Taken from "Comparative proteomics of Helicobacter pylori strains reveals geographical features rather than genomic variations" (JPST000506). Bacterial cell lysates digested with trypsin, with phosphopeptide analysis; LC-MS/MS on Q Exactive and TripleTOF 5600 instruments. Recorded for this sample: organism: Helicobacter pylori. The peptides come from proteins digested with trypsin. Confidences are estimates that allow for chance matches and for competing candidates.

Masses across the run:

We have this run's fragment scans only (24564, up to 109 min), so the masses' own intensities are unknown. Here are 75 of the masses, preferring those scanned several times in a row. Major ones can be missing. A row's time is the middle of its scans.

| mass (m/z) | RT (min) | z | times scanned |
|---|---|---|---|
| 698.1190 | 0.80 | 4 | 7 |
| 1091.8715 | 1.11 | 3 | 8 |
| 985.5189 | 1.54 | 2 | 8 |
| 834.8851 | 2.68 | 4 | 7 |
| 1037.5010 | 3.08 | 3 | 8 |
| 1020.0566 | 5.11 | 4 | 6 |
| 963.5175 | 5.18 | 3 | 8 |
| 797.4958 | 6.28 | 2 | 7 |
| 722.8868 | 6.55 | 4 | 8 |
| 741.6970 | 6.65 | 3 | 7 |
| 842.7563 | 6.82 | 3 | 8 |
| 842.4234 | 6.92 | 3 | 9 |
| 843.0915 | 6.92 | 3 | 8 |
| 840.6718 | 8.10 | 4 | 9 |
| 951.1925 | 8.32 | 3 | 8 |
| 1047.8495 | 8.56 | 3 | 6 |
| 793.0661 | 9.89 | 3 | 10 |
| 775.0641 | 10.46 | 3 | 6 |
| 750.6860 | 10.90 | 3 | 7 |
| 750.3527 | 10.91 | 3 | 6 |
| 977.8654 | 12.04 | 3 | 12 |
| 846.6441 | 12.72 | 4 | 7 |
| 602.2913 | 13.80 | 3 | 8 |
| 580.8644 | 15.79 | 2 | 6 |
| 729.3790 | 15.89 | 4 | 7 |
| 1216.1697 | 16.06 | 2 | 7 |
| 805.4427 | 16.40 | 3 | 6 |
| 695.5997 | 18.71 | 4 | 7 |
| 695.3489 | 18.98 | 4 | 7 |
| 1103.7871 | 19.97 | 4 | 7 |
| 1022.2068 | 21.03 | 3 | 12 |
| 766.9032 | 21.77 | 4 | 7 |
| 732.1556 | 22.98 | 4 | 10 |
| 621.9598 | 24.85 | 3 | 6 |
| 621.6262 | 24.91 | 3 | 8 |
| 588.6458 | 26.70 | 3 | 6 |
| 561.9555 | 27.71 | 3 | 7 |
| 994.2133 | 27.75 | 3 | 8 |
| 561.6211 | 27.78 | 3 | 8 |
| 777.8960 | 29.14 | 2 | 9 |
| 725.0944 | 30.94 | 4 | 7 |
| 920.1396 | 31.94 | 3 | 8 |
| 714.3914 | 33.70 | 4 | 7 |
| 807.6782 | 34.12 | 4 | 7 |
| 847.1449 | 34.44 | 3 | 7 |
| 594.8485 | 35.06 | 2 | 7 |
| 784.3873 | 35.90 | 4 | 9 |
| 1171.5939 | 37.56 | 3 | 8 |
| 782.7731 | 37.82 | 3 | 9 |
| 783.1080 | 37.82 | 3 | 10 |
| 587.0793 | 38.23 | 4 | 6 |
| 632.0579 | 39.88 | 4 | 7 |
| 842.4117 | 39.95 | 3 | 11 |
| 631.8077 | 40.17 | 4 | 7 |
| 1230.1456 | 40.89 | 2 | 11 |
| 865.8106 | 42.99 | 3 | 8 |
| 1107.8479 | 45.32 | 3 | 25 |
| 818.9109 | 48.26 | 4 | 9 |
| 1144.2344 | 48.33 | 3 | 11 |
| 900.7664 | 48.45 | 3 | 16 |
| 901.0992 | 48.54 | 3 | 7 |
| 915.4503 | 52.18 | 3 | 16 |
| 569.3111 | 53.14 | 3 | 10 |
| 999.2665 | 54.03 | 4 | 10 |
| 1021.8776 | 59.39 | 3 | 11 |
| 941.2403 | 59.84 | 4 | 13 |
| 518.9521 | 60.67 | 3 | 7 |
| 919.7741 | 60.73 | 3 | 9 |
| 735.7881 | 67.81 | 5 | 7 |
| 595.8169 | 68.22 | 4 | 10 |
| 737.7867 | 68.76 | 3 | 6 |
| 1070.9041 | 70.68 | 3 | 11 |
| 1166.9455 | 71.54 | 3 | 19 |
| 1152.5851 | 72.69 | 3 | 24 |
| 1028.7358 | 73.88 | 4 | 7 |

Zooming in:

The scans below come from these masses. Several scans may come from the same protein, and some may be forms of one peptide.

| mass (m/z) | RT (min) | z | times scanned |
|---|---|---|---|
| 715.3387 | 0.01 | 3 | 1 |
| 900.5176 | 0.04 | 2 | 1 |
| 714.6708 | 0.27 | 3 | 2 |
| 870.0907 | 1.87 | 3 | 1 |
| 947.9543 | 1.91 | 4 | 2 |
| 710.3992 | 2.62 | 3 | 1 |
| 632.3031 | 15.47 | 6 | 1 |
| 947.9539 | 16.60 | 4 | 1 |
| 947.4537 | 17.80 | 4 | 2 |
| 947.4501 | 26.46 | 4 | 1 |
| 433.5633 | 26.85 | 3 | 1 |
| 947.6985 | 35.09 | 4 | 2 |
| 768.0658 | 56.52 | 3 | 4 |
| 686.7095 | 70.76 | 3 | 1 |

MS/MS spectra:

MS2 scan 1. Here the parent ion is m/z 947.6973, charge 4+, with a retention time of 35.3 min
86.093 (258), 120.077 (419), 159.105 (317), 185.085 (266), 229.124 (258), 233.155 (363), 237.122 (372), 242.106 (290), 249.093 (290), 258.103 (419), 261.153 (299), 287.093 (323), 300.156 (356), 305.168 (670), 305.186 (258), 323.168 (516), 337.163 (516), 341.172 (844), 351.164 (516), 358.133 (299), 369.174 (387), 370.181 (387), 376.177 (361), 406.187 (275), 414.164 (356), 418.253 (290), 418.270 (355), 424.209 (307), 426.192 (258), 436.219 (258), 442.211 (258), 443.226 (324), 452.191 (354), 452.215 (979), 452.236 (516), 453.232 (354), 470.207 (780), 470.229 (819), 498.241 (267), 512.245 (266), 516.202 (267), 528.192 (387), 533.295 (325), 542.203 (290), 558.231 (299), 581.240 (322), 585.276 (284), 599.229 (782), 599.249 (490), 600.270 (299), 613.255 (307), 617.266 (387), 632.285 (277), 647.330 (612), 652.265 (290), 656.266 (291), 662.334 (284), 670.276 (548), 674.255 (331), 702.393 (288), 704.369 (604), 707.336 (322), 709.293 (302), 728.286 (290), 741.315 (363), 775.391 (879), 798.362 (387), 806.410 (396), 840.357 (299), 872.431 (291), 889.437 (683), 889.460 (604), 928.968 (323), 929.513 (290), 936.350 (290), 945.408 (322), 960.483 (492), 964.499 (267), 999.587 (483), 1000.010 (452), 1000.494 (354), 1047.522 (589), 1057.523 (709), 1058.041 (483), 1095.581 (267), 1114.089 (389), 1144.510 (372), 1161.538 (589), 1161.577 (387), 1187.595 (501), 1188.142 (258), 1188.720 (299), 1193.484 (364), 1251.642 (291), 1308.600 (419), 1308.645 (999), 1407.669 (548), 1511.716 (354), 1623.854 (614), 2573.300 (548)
Explained peaks: y3 = 305.186 | y4 = 418.270 | y5 = 533.295 | y6 = 647.330 | y7 = 704.369 | y8 = 775.391 | y9 = 889.437 | y10 = 960.483 | y11 = 1047.522 | y12 = 1161.538 | y13 = 1308.600 | y14 = 1407.669 | y17++ = 872.431 | y18++ = 928.968 | y19++ = 964.499 | y20++ = 1000.010 | y21++ = 1057.523 | y23++ = 1187.595 | y25++ = 1251.642 | y26 = 2573.300 | b13 = 1144.510 | y9-H2O++ = 436.219 | b4-NH3 = 369.174 | b5-NH3 = 470.229 | b6-H2O = 600.270 | LDA internal = 300.156 | AQH internal = 337.163
Interpretation: QASVTMGPSGNGGAAGAFLDAALAQHVFNSANAGNDLSAK, probability 0.99

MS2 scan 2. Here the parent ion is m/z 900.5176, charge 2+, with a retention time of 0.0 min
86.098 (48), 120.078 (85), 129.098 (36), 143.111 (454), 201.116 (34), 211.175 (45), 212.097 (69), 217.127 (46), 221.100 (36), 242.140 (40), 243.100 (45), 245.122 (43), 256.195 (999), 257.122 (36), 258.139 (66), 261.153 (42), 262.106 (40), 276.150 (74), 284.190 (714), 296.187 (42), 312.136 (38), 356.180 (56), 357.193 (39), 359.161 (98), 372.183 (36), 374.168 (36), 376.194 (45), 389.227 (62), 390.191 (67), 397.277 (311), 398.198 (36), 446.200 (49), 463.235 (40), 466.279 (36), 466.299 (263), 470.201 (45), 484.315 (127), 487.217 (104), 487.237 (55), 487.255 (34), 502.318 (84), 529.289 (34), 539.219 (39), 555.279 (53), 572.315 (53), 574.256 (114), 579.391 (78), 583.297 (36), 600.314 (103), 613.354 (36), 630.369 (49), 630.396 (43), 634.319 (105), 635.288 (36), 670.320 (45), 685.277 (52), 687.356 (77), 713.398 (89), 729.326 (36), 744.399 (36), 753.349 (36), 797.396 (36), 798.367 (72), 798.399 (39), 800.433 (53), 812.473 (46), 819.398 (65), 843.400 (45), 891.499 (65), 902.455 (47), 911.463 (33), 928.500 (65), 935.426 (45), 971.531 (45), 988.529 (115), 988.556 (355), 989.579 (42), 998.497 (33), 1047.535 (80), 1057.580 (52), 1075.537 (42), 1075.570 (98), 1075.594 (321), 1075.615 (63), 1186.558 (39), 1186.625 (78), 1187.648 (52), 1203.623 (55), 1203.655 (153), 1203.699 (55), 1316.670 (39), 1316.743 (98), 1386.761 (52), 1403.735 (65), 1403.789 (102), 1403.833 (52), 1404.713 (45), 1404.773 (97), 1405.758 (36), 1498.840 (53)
Explained peaks: y2 = 276.150 | y4 = 502.318 | y5 = 630.369 | y7 = 891.499 | y8 = 988.556 | y9 = 1075.570 | y10 = 1203.623 | y11 = 1316.743 | y12 = 1403.735 | b2 = 284.190 | b3 = 397.277 | b4 = 484.315 | b7 = 812.473 | y2-H2O = 258.139 | y5-NH3 = 613.354 | y8-NH3 = 971.531 | y9-H2O = 1057.580 | y9-H2O++ = 529.289 | y10-NH3 = 1186.625 | y13-H2O = 1498.840 | b4-H2O = 466.299 | b5-H2O = 579.391 | a2 = 256.195 | SPFN internal = 446.200 | imm L/I = 86.098 | imm F = 120.078
Interpretation: (+57.02)-ILLSLQSPFNQLIEK, probability 0.75; alternatively none of these, probability 0.25

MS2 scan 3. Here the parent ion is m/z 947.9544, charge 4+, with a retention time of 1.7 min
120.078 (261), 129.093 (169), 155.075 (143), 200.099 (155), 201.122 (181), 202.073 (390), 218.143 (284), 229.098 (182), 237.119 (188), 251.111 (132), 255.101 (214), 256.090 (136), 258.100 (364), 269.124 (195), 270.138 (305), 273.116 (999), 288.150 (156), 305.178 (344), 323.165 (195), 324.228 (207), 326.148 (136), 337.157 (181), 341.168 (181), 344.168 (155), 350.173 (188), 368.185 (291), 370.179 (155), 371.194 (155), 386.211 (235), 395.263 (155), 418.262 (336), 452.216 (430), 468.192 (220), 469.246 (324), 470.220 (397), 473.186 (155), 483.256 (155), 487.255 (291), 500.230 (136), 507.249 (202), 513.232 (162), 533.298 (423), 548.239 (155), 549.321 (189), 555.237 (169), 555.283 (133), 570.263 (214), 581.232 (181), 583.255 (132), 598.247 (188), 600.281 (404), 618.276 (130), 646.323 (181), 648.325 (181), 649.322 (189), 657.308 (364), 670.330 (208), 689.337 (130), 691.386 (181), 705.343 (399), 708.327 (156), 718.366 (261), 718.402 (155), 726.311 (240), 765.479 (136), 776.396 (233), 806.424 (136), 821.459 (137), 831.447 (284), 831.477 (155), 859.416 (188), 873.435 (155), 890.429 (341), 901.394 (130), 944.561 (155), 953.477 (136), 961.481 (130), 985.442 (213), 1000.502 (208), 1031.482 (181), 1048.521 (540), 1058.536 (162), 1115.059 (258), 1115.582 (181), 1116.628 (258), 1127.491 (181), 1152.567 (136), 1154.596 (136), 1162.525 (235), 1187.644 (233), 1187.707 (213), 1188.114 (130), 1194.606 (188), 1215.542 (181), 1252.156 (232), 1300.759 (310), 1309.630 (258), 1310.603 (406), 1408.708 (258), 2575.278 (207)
Against scan 1, this peptide measures about 1.03 Da heavier. Shared peaks include that scan's y3, y4 and y5. Shifted by that mass, divided by the ion's charge: that scan's y13 to 1309.630, y20++ to 1000.502, y23++ to 1188.114.
Explained peaks: y3 = 305.178 | y4 = 418.262 | y5 = 533.298 | y6 = 648.325 | y7 = 705.343 | y8 = 776.396 | y9 = 890.429 | y10 = 961.481 | y12 = 1162.525 | y13 = 1309.630 | y20++ = 1000.502 | y23++ = 1188.114 | b4 = 386.211 | b5 = 487.255 | b9 = 859.416 | b14 = 1215.542 | y2-NH3 = 201.122 | y3-NH3 = 288.150 | y7-H2O++ = 344.168 | y11-NH3 = 1031.482 | b3-H2O = 269.124 | b4-H2O = 368.185 | b5-H2O = 469.246 | b5-NH3 = 470.220 | b6-H2O = 600.281 | b7-H2O = 657.308 | b13-NH3 = 1127.491 | LDAA internal = 371.194 | imm F = 120.078
Interpretation: QASVTMGPSGNGGAAGAFLDAALAQHVFNSANAGN(+0.98)DLSAK, probability 0.90

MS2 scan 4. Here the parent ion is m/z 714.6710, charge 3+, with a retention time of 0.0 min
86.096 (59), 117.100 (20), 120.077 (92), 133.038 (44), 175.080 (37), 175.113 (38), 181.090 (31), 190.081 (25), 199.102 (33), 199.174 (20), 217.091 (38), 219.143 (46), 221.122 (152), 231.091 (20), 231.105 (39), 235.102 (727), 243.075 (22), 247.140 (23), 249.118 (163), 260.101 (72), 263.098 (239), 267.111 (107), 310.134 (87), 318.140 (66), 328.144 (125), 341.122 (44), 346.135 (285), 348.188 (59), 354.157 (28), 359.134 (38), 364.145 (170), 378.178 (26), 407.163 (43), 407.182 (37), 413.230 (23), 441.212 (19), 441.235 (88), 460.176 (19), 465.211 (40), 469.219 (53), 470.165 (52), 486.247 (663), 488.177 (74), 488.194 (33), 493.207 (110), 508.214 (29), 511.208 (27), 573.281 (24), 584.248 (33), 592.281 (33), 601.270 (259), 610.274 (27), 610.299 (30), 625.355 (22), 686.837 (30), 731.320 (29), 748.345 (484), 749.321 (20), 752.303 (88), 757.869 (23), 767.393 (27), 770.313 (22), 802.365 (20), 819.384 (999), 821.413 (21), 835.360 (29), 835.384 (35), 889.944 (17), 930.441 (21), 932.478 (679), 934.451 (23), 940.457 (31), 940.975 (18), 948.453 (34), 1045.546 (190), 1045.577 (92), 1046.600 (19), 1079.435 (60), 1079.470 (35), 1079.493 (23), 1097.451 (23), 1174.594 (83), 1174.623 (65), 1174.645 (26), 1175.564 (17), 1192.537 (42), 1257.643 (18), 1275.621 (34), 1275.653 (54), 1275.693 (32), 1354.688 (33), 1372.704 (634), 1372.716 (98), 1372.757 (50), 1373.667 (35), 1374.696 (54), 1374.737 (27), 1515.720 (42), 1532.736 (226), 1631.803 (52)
Explained peaks: y7 = 767.393 | y8 = 930.441 | y13 = 1532.736 | y14 = 1631.803 | y15++ = 889.944 | b2 = 267.111 | b5 = 610.299 | b7++ = 441.212 | b13++ = 819.384 | y13-NH3 = 1515.720 | y13-H2O++ = 757.869 | b5-H2O = 592.281 | b6-H2O++ = 354.157
Interpretation: HEPFVDRGHHYVYVSDGK, probability 0.90

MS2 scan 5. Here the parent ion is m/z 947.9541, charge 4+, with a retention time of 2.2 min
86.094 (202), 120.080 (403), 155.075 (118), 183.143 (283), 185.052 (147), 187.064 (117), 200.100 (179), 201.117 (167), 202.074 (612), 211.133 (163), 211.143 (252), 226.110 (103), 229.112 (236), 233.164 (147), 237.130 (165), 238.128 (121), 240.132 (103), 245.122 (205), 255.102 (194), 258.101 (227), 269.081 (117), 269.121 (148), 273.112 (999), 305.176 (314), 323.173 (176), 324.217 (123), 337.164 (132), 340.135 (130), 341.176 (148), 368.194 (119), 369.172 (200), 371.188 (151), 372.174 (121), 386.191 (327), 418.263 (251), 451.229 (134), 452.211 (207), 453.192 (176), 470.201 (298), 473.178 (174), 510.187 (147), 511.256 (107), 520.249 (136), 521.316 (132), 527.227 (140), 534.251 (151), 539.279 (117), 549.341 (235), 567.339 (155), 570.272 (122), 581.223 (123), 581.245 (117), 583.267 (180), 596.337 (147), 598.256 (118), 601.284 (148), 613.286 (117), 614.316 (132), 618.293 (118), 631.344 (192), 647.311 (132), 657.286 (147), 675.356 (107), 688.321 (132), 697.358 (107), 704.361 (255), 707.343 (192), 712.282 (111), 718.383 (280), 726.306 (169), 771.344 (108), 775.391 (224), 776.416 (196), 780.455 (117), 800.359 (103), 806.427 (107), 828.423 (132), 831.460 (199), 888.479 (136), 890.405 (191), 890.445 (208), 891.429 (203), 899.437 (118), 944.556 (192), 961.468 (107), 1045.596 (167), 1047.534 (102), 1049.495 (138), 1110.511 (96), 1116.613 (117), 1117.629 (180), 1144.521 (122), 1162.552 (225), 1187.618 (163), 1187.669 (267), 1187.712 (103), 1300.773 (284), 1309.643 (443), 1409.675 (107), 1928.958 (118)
Compared with scan 1, this peptide measures about 1.03 Da heavier. The peaks in common include scan 1's b13, y4, y7 and y8. Moved by the same mass: that scan's y12 to 1162.552.
Explained peaks: y4 = 418.263 | y7 = 704.361 | y8 = 775.391 | y9 = 890.405 | y10 = 961.468 | y12 = 1162.552 | y19 = 1928.958 | b2 = 200.100 | b6 = 618.293 | b13 = 1144.521 | y21-NH3++ = 1049.495 | b3-H2O = 269.121 | b4-H2O = 368.194 | b4-NH3 = 369.172 | imm L/I = 86.094 | imm F = 120.080
Interpretation: QASVTMGPSGNGGAAGAFLDAALAQHVFNSAN(+0.98)AGNDLSAK, probability 0.70; alternatively QASVTMGPSGNGGAAGAFLDAALAQHVFN(+0.98)SANAGNDLSAK, probability 0.05; alternatively QASVTMGPSGN(+0.98)GGAAGAFLDAALAQHVFNSANAGNDLSAK, probability 0.05; alternatively none of these, probability 0.20

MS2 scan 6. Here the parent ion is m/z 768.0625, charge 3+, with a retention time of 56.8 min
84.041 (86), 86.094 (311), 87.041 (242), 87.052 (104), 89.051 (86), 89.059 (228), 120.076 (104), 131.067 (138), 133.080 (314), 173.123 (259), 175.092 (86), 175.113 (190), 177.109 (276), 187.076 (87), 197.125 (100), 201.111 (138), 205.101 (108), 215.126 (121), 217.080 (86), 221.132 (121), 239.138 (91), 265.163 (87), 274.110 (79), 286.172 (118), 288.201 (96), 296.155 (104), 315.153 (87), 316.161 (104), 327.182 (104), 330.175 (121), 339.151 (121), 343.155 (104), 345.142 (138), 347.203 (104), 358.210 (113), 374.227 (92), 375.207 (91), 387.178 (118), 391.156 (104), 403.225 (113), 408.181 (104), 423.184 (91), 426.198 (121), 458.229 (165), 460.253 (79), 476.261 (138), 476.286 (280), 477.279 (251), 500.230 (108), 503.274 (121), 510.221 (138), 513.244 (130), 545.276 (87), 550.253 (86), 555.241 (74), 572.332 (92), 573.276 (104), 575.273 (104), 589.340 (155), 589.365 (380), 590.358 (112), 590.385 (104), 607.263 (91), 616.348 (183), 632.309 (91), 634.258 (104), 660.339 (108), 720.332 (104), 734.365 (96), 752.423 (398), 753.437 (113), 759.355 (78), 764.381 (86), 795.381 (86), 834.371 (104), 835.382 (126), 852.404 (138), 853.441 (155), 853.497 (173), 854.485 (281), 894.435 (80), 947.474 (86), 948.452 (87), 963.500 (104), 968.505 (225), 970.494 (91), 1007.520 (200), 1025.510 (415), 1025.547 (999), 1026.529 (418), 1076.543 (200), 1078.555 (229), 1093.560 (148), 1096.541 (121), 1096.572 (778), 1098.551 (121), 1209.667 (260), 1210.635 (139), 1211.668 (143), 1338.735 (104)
Explained peaks: y2 = 288.201 | y4 = 476.286 | y5 = 589.365 | y6 = 752.423 | y8 = 968.505 | y9 = 1025.510 | y10 = 1096.572 | y11 = 1209.667 | b8 = 795.381 | b9 = 852.404 | y5-NH3 = 572.332 | y9-H2O = 1007.520 | y10-H2O = 1078.555 | y12-H2O++ = 660.339 | b5-H2O = 426.198 | b6-H2O = 573.276 | b7-H2O = 720.332 | b9-H2O = 834.371 | b10-H2O = 947.474 | b10-NH3 = 948.452 | AGDT internal = 345.142 | FGGI internal = 375.207 | imm L/I = 86.094
Interpretation: SLN(+0.98)AGFFGGIQLAGDTYISTLR, probability 0.80; alternatively none of these, probability 0.20

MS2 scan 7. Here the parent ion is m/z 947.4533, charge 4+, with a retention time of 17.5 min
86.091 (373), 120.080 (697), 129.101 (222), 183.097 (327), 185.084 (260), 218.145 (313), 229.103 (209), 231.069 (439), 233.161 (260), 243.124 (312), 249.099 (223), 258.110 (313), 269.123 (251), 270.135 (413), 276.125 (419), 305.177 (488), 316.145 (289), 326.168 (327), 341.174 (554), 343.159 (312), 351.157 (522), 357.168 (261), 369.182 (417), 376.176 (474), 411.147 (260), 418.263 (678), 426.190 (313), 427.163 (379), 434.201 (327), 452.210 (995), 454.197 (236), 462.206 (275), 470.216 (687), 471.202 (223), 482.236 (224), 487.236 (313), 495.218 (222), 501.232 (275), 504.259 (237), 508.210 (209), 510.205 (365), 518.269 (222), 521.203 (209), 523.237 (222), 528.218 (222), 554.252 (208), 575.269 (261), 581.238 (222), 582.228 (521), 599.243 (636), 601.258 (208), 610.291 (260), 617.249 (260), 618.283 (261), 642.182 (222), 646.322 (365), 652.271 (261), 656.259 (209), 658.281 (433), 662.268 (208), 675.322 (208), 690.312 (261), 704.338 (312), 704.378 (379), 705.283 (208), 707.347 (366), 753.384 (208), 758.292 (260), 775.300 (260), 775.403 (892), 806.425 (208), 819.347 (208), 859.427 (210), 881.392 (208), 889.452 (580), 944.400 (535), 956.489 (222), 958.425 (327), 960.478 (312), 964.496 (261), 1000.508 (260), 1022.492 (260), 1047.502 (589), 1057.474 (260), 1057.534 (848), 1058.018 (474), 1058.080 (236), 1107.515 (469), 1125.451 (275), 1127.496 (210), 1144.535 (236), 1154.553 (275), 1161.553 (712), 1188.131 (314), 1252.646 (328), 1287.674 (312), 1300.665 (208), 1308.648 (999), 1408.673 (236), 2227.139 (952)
Against scan 1, the neutral mass is about 0.98 Da lighter. The peaks in common include scan 1's y4, y8, y9, y10, y11, y12, y19++ and y21++.
Explained peaks: y3 = 305.177 | y4 = 418.263 | y8 = 775.403 | y9 = 889.452 | y10 = 960.478 | y11 = 1047.502 | y12 = 1161.553 | y14++ = 704.338 | y19++ = 964.496 | y21++ = 1057.534 | y22 = 2227.139 | b4 = 369.182 | b5 = 470.216 | b6 = 617.249 | y1-H2O = 129.101 | y12-NH3 = 1144.535 | b5-H2O = 452.210 | b6-H2O = 599.243 | b7-H2O = 656.259 | b13-H2O = 1125.451 | DAA internal = 258.110 | imm F = 120.080
Interpretation: (-17.03)-QASVTM(+15.99)GPSGNGGAAGAFLDAALAQHVFNSANAGNDLSAK, probability 0.90

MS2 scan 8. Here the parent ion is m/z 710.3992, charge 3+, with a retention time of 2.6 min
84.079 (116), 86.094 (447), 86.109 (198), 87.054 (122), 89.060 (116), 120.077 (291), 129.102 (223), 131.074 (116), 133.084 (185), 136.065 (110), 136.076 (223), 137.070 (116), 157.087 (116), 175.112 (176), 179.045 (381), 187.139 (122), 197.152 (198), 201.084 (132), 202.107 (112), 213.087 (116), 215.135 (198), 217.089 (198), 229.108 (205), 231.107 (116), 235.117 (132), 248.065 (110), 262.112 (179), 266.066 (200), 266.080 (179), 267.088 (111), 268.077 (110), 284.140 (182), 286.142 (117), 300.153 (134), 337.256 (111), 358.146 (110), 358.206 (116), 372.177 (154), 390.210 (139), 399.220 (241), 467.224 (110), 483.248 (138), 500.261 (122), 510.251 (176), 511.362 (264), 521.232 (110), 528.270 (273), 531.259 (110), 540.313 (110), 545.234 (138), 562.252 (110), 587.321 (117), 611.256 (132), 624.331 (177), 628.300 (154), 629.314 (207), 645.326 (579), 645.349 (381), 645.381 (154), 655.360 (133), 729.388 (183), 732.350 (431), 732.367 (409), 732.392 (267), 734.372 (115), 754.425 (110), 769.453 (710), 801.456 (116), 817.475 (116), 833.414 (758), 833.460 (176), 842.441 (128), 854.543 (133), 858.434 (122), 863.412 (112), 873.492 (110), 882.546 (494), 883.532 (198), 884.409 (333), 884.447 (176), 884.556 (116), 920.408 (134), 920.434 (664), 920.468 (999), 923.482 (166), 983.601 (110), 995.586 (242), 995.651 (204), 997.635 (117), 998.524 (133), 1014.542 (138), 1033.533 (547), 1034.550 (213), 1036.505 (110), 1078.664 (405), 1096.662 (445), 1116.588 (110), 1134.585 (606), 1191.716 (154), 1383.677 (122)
Explained peaks: y5 = 645.349 | y6 = 732.367 | y7 = 833.414 | y8 = 920.434 | y9 = 1033.533 | y10 = 1134.585 | y11++ = 624.331 | b5 = 511.362 | b7 = 769.453 | b8 = 882.546 | b10 = 1096.662 | y4-NH3 = 531.259 | y5-NH3 = 628.300 | y10-H2O = 1116.588 | b3-H2O = 337.256 | b10-H2O = 1078.664 | b10-NH3++ = 540.313 | b11-H2O = 1191.716 | GVE internal = 286.142 | PME internal = 358.146 | EEI internal = 372.177 | imm K-NH3 = 84.079 | imm L/I = 86.094
Interpretation: KILGVEEIITLSTSPMELR, probability 0.99

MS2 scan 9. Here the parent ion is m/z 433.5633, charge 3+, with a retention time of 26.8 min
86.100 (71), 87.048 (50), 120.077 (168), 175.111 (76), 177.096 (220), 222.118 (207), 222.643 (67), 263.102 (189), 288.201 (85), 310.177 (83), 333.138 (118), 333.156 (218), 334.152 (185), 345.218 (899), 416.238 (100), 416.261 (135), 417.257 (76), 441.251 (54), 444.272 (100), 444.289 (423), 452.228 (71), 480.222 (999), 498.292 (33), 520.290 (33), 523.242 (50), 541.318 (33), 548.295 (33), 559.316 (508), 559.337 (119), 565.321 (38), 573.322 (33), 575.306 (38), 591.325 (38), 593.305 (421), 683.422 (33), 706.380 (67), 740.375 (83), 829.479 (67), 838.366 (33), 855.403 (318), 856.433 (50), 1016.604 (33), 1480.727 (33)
Explained peaks: y2 = 288.201 | y3 = 345.218 | y4 = 444.289 | y5 = 559.316 | y6 = 706.380 | b2 = 333.156 | b3 = 480.222 | b4 = 593.305 | b5 = 740.375 | b6 = 855.403 | y5-H2O = 541.318 | b4-H2O = 575.306 | b6-NH3 = 838.366 | a3 = 452.228 | FD internal = 263.102 | imm F = 120.077
Interpretation: (+57.02)-FQFLFDVGLR, probability 0.75; alternatively none of these, probability 0.25

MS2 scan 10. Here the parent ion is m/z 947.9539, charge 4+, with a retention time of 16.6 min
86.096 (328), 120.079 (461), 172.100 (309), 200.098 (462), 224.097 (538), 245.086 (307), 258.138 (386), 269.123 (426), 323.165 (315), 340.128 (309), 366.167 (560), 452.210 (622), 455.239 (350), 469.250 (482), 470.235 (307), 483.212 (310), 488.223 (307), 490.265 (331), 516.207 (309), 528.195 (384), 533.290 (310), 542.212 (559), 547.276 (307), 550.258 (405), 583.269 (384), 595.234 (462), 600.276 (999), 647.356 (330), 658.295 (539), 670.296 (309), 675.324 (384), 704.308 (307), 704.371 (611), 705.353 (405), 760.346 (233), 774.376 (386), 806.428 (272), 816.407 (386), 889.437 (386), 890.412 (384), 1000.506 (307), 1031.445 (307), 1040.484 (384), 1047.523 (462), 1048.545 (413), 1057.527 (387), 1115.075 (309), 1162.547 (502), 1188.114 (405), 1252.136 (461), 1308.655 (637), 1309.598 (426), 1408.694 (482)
The same precursor as scan 3, but 15 min later. A modification may sit on another residue here, which would move the fragments between the two sites. The peaks in common include that scan's y5, y12, y20++ and y23++.
Explained peaks: y5 = 533.290 | y6 = 647.356 | y7 = 704.371 | y9 = 889.437 | y11 = 1047.523 | y12 = 1162.547 | y13 = 1309.598 | y14 = 1408.694 | y20++ = 1000.506 | y23++ = 1188.114 | y25++ = 1252.136 | b7 = 675.324 | b3-H2O = 269.123 | b5-H2O = 469.250 | b5-NH3 = 470.235 | b7-NH3 = 658.295 | imm L/I = 86.096 | imm F = 120.079
Interpretation: QASVTMGPSGNGGAAGAFLDAALAQHVFN(+0.98)SANAGNDLSAK, probability 0.85; alternatively none of these, probability 0.15

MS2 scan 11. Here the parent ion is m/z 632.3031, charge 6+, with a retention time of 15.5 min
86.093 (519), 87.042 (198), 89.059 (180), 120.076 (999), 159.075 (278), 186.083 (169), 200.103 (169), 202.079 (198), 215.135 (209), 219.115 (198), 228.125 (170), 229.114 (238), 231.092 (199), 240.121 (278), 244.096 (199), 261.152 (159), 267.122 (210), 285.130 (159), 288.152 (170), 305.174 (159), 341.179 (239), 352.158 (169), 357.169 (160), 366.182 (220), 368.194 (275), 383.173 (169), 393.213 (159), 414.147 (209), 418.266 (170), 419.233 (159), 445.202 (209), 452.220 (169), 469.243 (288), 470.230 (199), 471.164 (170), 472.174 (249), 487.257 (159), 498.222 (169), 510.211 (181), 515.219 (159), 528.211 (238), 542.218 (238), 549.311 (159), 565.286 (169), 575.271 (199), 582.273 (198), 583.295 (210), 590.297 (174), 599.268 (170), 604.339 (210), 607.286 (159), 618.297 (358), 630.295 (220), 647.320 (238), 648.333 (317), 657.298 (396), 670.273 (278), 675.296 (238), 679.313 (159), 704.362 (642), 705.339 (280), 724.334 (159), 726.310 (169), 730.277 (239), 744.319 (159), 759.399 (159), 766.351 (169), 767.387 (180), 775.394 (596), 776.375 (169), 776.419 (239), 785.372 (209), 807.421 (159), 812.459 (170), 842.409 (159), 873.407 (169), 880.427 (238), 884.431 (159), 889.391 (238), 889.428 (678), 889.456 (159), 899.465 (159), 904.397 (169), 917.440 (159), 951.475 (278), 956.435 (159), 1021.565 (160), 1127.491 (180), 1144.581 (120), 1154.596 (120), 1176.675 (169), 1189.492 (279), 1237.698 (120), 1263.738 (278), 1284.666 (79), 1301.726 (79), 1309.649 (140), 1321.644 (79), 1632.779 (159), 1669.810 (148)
Explained peaks: y4 = 418.266 | y7 = 704.362 | y8 = 775.394 | y9 = 889.428 | y21+++ = 705.339 | b2 = 200.103 | b5 = 487.257 | b6 = 618.297 | y3-NH3 = 288.152 | b4-H2O = 368.194 | b5-H2O = 469.243 | b5-NH3 = 470.230 | b7-H2O = 657.298 | b13-H2O = 1127.491 | a6 = 590.297 | imm L/I = 86.093
Interpretation: QASVTMGPSGN(+0.98)GGAAGAFLDAALAQHVFNSANAGNDLSAK, probability 0.40; alternatively QASVTMGPSGNGGAAGAFLDAALAQHVFN(+0.98)SANAGNDLSAK, probability 0.05; alternatively QASVTMGPSGNGGAAGAFLDAALAQHVFNSANAGNDLSAK with an M+1 precursor, probability 0.05; alternatively none of these, probability 0.50

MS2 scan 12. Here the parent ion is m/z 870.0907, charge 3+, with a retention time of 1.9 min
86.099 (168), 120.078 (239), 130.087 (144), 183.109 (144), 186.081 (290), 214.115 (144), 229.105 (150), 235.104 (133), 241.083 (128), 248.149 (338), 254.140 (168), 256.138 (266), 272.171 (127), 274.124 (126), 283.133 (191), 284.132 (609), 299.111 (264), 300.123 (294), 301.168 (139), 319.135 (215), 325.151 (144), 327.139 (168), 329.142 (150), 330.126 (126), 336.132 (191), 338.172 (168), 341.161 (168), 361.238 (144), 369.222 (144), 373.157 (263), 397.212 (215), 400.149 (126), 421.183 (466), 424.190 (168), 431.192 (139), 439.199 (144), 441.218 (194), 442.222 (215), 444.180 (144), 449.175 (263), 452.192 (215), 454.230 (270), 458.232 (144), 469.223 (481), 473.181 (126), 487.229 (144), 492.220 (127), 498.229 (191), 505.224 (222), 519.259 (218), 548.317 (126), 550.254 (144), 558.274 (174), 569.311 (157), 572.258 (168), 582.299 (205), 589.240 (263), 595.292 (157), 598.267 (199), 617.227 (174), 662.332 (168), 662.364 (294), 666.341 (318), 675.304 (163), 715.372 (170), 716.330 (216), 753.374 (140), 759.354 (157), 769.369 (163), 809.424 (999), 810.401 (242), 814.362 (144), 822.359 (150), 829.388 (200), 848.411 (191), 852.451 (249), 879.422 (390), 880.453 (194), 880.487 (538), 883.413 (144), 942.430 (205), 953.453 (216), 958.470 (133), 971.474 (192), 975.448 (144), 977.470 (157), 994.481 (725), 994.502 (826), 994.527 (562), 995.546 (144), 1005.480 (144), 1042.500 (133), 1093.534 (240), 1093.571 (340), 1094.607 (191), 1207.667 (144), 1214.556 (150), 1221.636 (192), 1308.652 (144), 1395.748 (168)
Explained peaks: y3 = 361.238 | y7 = 809.424 | y8 = 880.453 | y9 = 994.502 | y10 = 1093.571 | y11 = 1221.636 | y12 = 1308.652 | b4 = 469.223 | b5 = 582.299 | b7 = 753.374 | b9 = 971.474 | b10 = 1042.500 | y1-NH3 = 130.087 | y5-NH3 = 548.317 | y9-NH3 = 977.470 | y16-H2O++ = 810.401 | y20-NH3++ = 1005.480 | b4-NH3 = 452.192 | b8-NH3 = 883.413 | b9-H2O = 953.453 | imm L/I = 86.099
Interpretation: ANPWLGNFAAGNSSQVNAFN(-17.03)GFITK, probability 0.50; alternatively none of these, probability 0.50

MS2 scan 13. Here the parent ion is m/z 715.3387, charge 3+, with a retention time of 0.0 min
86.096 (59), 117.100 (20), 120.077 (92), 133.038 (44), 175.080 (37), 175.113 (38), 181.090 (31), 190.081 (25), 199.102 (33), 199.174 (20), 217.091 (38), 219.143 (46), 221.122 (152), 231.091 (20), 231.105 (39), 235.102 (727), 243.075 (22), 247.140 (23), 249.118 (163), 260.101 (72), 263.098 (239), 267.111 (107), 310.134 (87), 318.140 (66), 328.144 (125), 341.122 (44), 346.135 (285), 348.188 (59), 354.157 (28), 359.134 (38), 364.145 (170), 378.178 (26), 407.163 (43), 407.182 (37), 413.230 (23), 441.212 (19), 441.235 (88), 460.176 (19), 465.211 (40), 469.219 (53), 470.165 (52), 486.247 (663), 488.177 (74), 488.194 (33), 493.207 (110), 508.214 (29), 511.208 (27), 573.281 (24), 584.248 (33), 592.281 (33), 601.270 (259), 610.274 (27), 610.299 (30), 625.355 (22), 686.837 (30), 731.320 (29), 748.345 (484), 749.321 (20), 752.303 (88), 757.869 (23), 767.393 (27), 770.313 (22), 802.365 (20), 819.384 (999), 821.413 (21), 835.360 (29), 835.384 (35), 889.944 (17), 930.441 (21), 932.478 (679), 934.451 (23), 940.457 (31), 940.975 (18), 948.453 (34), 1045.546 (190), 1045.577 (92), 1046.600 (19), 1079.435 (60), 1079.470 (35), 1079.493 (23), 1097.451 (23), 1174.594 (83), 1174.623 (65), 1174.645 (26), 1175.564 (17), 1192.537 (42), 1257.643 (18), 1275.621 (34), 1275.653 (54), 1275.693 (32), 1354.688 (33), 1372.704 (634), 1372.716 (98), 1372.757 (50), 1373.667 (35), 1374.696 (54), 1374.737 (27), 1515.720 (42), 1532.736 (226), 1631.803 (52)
Explained peaks: nothing assigned
Interpretation: no peptide assigned

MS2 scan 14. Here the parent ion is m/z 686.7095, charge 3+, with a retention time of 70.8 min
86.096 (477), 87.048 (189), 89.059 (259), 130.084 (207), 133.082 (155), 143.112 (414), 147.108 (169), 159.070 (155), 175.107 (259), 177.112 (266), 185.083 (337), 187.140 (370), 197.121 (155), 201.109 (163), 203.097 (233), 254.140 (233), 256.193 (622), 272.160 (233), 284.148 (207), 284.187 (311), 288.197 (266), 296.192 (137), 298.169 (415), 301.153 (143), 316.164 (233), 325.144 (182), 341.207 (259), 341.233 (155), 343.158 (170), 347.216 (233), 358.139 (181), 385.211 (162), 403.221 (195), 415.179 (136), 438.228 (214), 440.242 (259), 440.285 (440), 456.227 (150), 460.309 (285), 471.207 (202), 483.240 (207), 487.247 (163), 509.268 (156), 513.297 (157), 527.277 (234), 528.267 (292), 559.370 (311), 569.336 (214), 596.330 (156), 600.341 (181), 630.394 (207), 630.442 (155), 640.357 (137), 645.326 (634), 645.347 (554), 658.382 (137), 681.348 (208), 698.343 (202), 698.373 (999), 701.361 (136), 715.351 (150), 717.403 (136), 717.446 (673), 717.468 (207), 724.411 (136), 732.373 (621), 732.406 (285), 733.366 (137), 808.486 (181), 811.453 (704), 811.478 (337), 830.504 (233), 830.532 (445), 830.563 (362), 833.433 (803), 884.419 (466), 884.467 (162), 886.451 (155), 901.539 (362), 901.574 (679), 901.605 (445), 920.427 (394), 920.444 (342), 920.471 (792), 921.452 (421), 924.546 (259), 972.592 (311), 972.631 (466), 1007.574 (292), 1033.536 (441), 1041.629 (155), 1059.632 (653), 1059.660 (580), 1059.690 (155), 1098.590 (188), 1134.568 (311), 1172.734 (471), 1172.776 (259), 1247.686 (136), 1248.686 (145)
Relative to scan 8, this peptide measures about 71.07 Da lighter. The peaks in common include scan 8's y5, y6, y7, y8, y9 and y10. Shifted by that mass: that scan's b5 to 440.285 (b4 here), b7 to 698.373 (b6 here).
Explained peaks: y2 = 288.197 | y5 = 645.347 | y6 = 732.373 | y7 = 833.433 | y8 = 920.444 | y9 = 1033.536 | y10 = 1134.568 | y11 = 1247.686 | b4 = 440.285 | b5 = 569.336 | b6 = 698.373 | b7 = 811.453 | b8 = 924.546 | y6-NH3 = 715.351 | b9-H2O = 1007.574 | TLST internal = 403.221 | imm L/I = 86.096 | y11 isotope = 1248.686
Interpretation: (+57.02)-ILGVEEIITLSTSPMELR, probability 0.55; alternatively none of these, probability 0.45

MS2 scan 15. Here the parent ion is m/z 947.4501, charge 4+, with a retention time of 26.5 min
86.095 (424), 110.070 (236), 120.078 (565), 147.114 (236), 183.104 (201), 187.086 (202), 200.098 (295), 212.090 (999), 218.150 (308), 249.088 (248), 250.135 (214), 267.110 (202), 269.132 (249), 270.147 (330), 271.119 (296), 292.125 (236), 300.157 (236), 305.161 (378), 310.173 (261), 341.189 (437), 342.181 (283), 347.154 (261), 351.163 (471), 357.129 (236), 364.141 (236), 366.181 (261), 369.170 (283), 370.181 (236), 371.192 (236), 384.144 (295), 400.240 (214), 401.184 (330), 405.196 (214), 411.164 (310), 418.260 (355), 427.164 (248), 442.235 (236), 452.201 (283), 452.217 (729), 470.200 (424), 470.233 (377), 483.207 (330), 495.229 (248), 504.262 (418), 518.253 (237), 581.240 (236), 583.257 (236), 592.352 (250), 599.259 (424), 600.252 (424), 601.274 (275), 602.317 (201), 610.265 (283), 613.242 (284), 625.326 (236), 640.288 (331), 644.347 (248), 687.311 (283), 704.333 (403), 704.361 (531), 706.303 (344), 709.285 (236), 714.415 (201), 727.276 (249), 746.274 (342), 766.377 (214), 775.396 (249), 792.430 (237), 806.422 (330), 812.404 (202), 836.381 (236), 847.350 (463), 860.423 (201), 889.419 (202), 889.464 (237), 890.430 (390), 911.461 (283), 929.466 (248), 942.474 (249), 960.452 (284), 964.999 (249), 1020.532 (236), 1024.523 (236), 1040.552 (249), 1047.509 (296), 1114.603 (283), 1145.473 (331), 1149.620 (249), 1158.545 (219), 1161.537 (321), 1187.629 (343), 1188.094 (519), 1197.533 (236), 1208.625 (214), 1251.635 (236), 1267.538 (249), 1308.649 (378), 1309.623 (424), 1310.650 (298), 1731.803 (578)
The same precursor as scan 7, but 9 min later. Shared peaks include scan 7's y4, y8, y11, y12 and y14++.
Explained peaks: y1 = 147.114 | y2 = 218.150 | y4 = 418.260 | y7 = 704.361 | y8 = 775.396 | y11 = 1047.509 | y12 = 1161.537 | y14++ = 704.333 | y25++ = 1251.635 | b4 = 369.170 | b5 = 470.233 | y10-H2O = 942.474 | b4-H2O = 351.163 | b5-H2O = 452.217 | b6-H2O = 599.259 | b15-H2O = 1267.538 | LDA internal = 300.157 | LDAA internal = 371.192 | PSGNGG internal = 470.200 | imm L/I = 86.095 | imm H = 110.070
Interpretation: (-17.03)-QASVTM(+15.99)GPSGNGGAAGAFLDAALAQHVFNSANAGNDLSAK, probability 0.85; alternatively none of these, probability 0.15

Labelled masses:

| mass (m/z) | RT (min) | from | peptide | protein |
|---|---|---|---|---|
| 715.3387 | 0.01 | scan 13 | not assigned | - |
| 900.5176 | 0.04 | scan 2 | (+57.02)-ILLSLQSPFNQLIEK (uncertain) | ureF, if the peptide is right |
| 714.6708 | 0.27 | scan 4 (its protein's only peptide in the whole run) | HEPFVDRGHHYVYVSDGK | Lipopolysaccharide heptosyltransferase family protein (A0AB37V024) (rests on one peptide) |
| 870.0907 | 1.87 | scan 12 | ANPWLGNFAAGNSSQVNAFN(-17.03)GFITK (only a guess) | alpB, if the peptide is right |
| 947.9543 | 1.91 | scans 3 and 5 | QASVTMGPSGNGGAAGAFLDAALAQHVFNSANAGN(+0.98)DLSAK | a variant or close relative of alpB |
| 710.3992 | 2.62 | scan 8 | KILGVEEIITLSTSPMELR | a variant or close relative of ureF |
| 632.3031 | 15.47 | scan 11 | QASVTMGPSGN(+0.98)GGAAGAFLDAALAQHVFNSANAGNDLSAK (only a guess) | a variant or close relative of alpB, if the peptide is right |
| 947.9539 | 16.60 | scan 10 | QASVTMGPSGNGGAAGAFLDAALAQHVFN(+0.98)SANAGNDLSAK | a variant or close relative of alpB |
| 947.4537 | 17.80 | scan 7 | (-17.03)-QASVTM(+15.99)GPSGNGGAAGAFLDAALAQHVFNSANAGNDLSAK | a variant or close relative of alpB |
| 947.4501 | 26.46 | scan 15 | (-17.03)-QASVTM(+15.99)GPSGNGGAAGAFLDAALAQHVFNSANAGNDLSAK | a variant or close relative of alpB |
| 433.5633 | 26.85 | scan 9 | (+57.02)-FQFLFDVGLR (uncertain) | alpB, if the peptide is right |
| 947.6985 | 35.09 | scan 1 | QASVTMGPSGNGGAAGAFLDAALAQHVFNSANAGNDLSAK | a variant or close relative of alpB |
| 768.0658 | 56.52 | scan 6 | SLN(+0.98)AGFFGGIQLAGDTYISTLR (uncertain) | alpB, if the peptide is right |
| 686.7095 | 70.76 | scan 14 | (+57.02)-ILGVEEIITLSTSPMELR (uncertain) | a variant or close relative of ureF, if the peptide is right |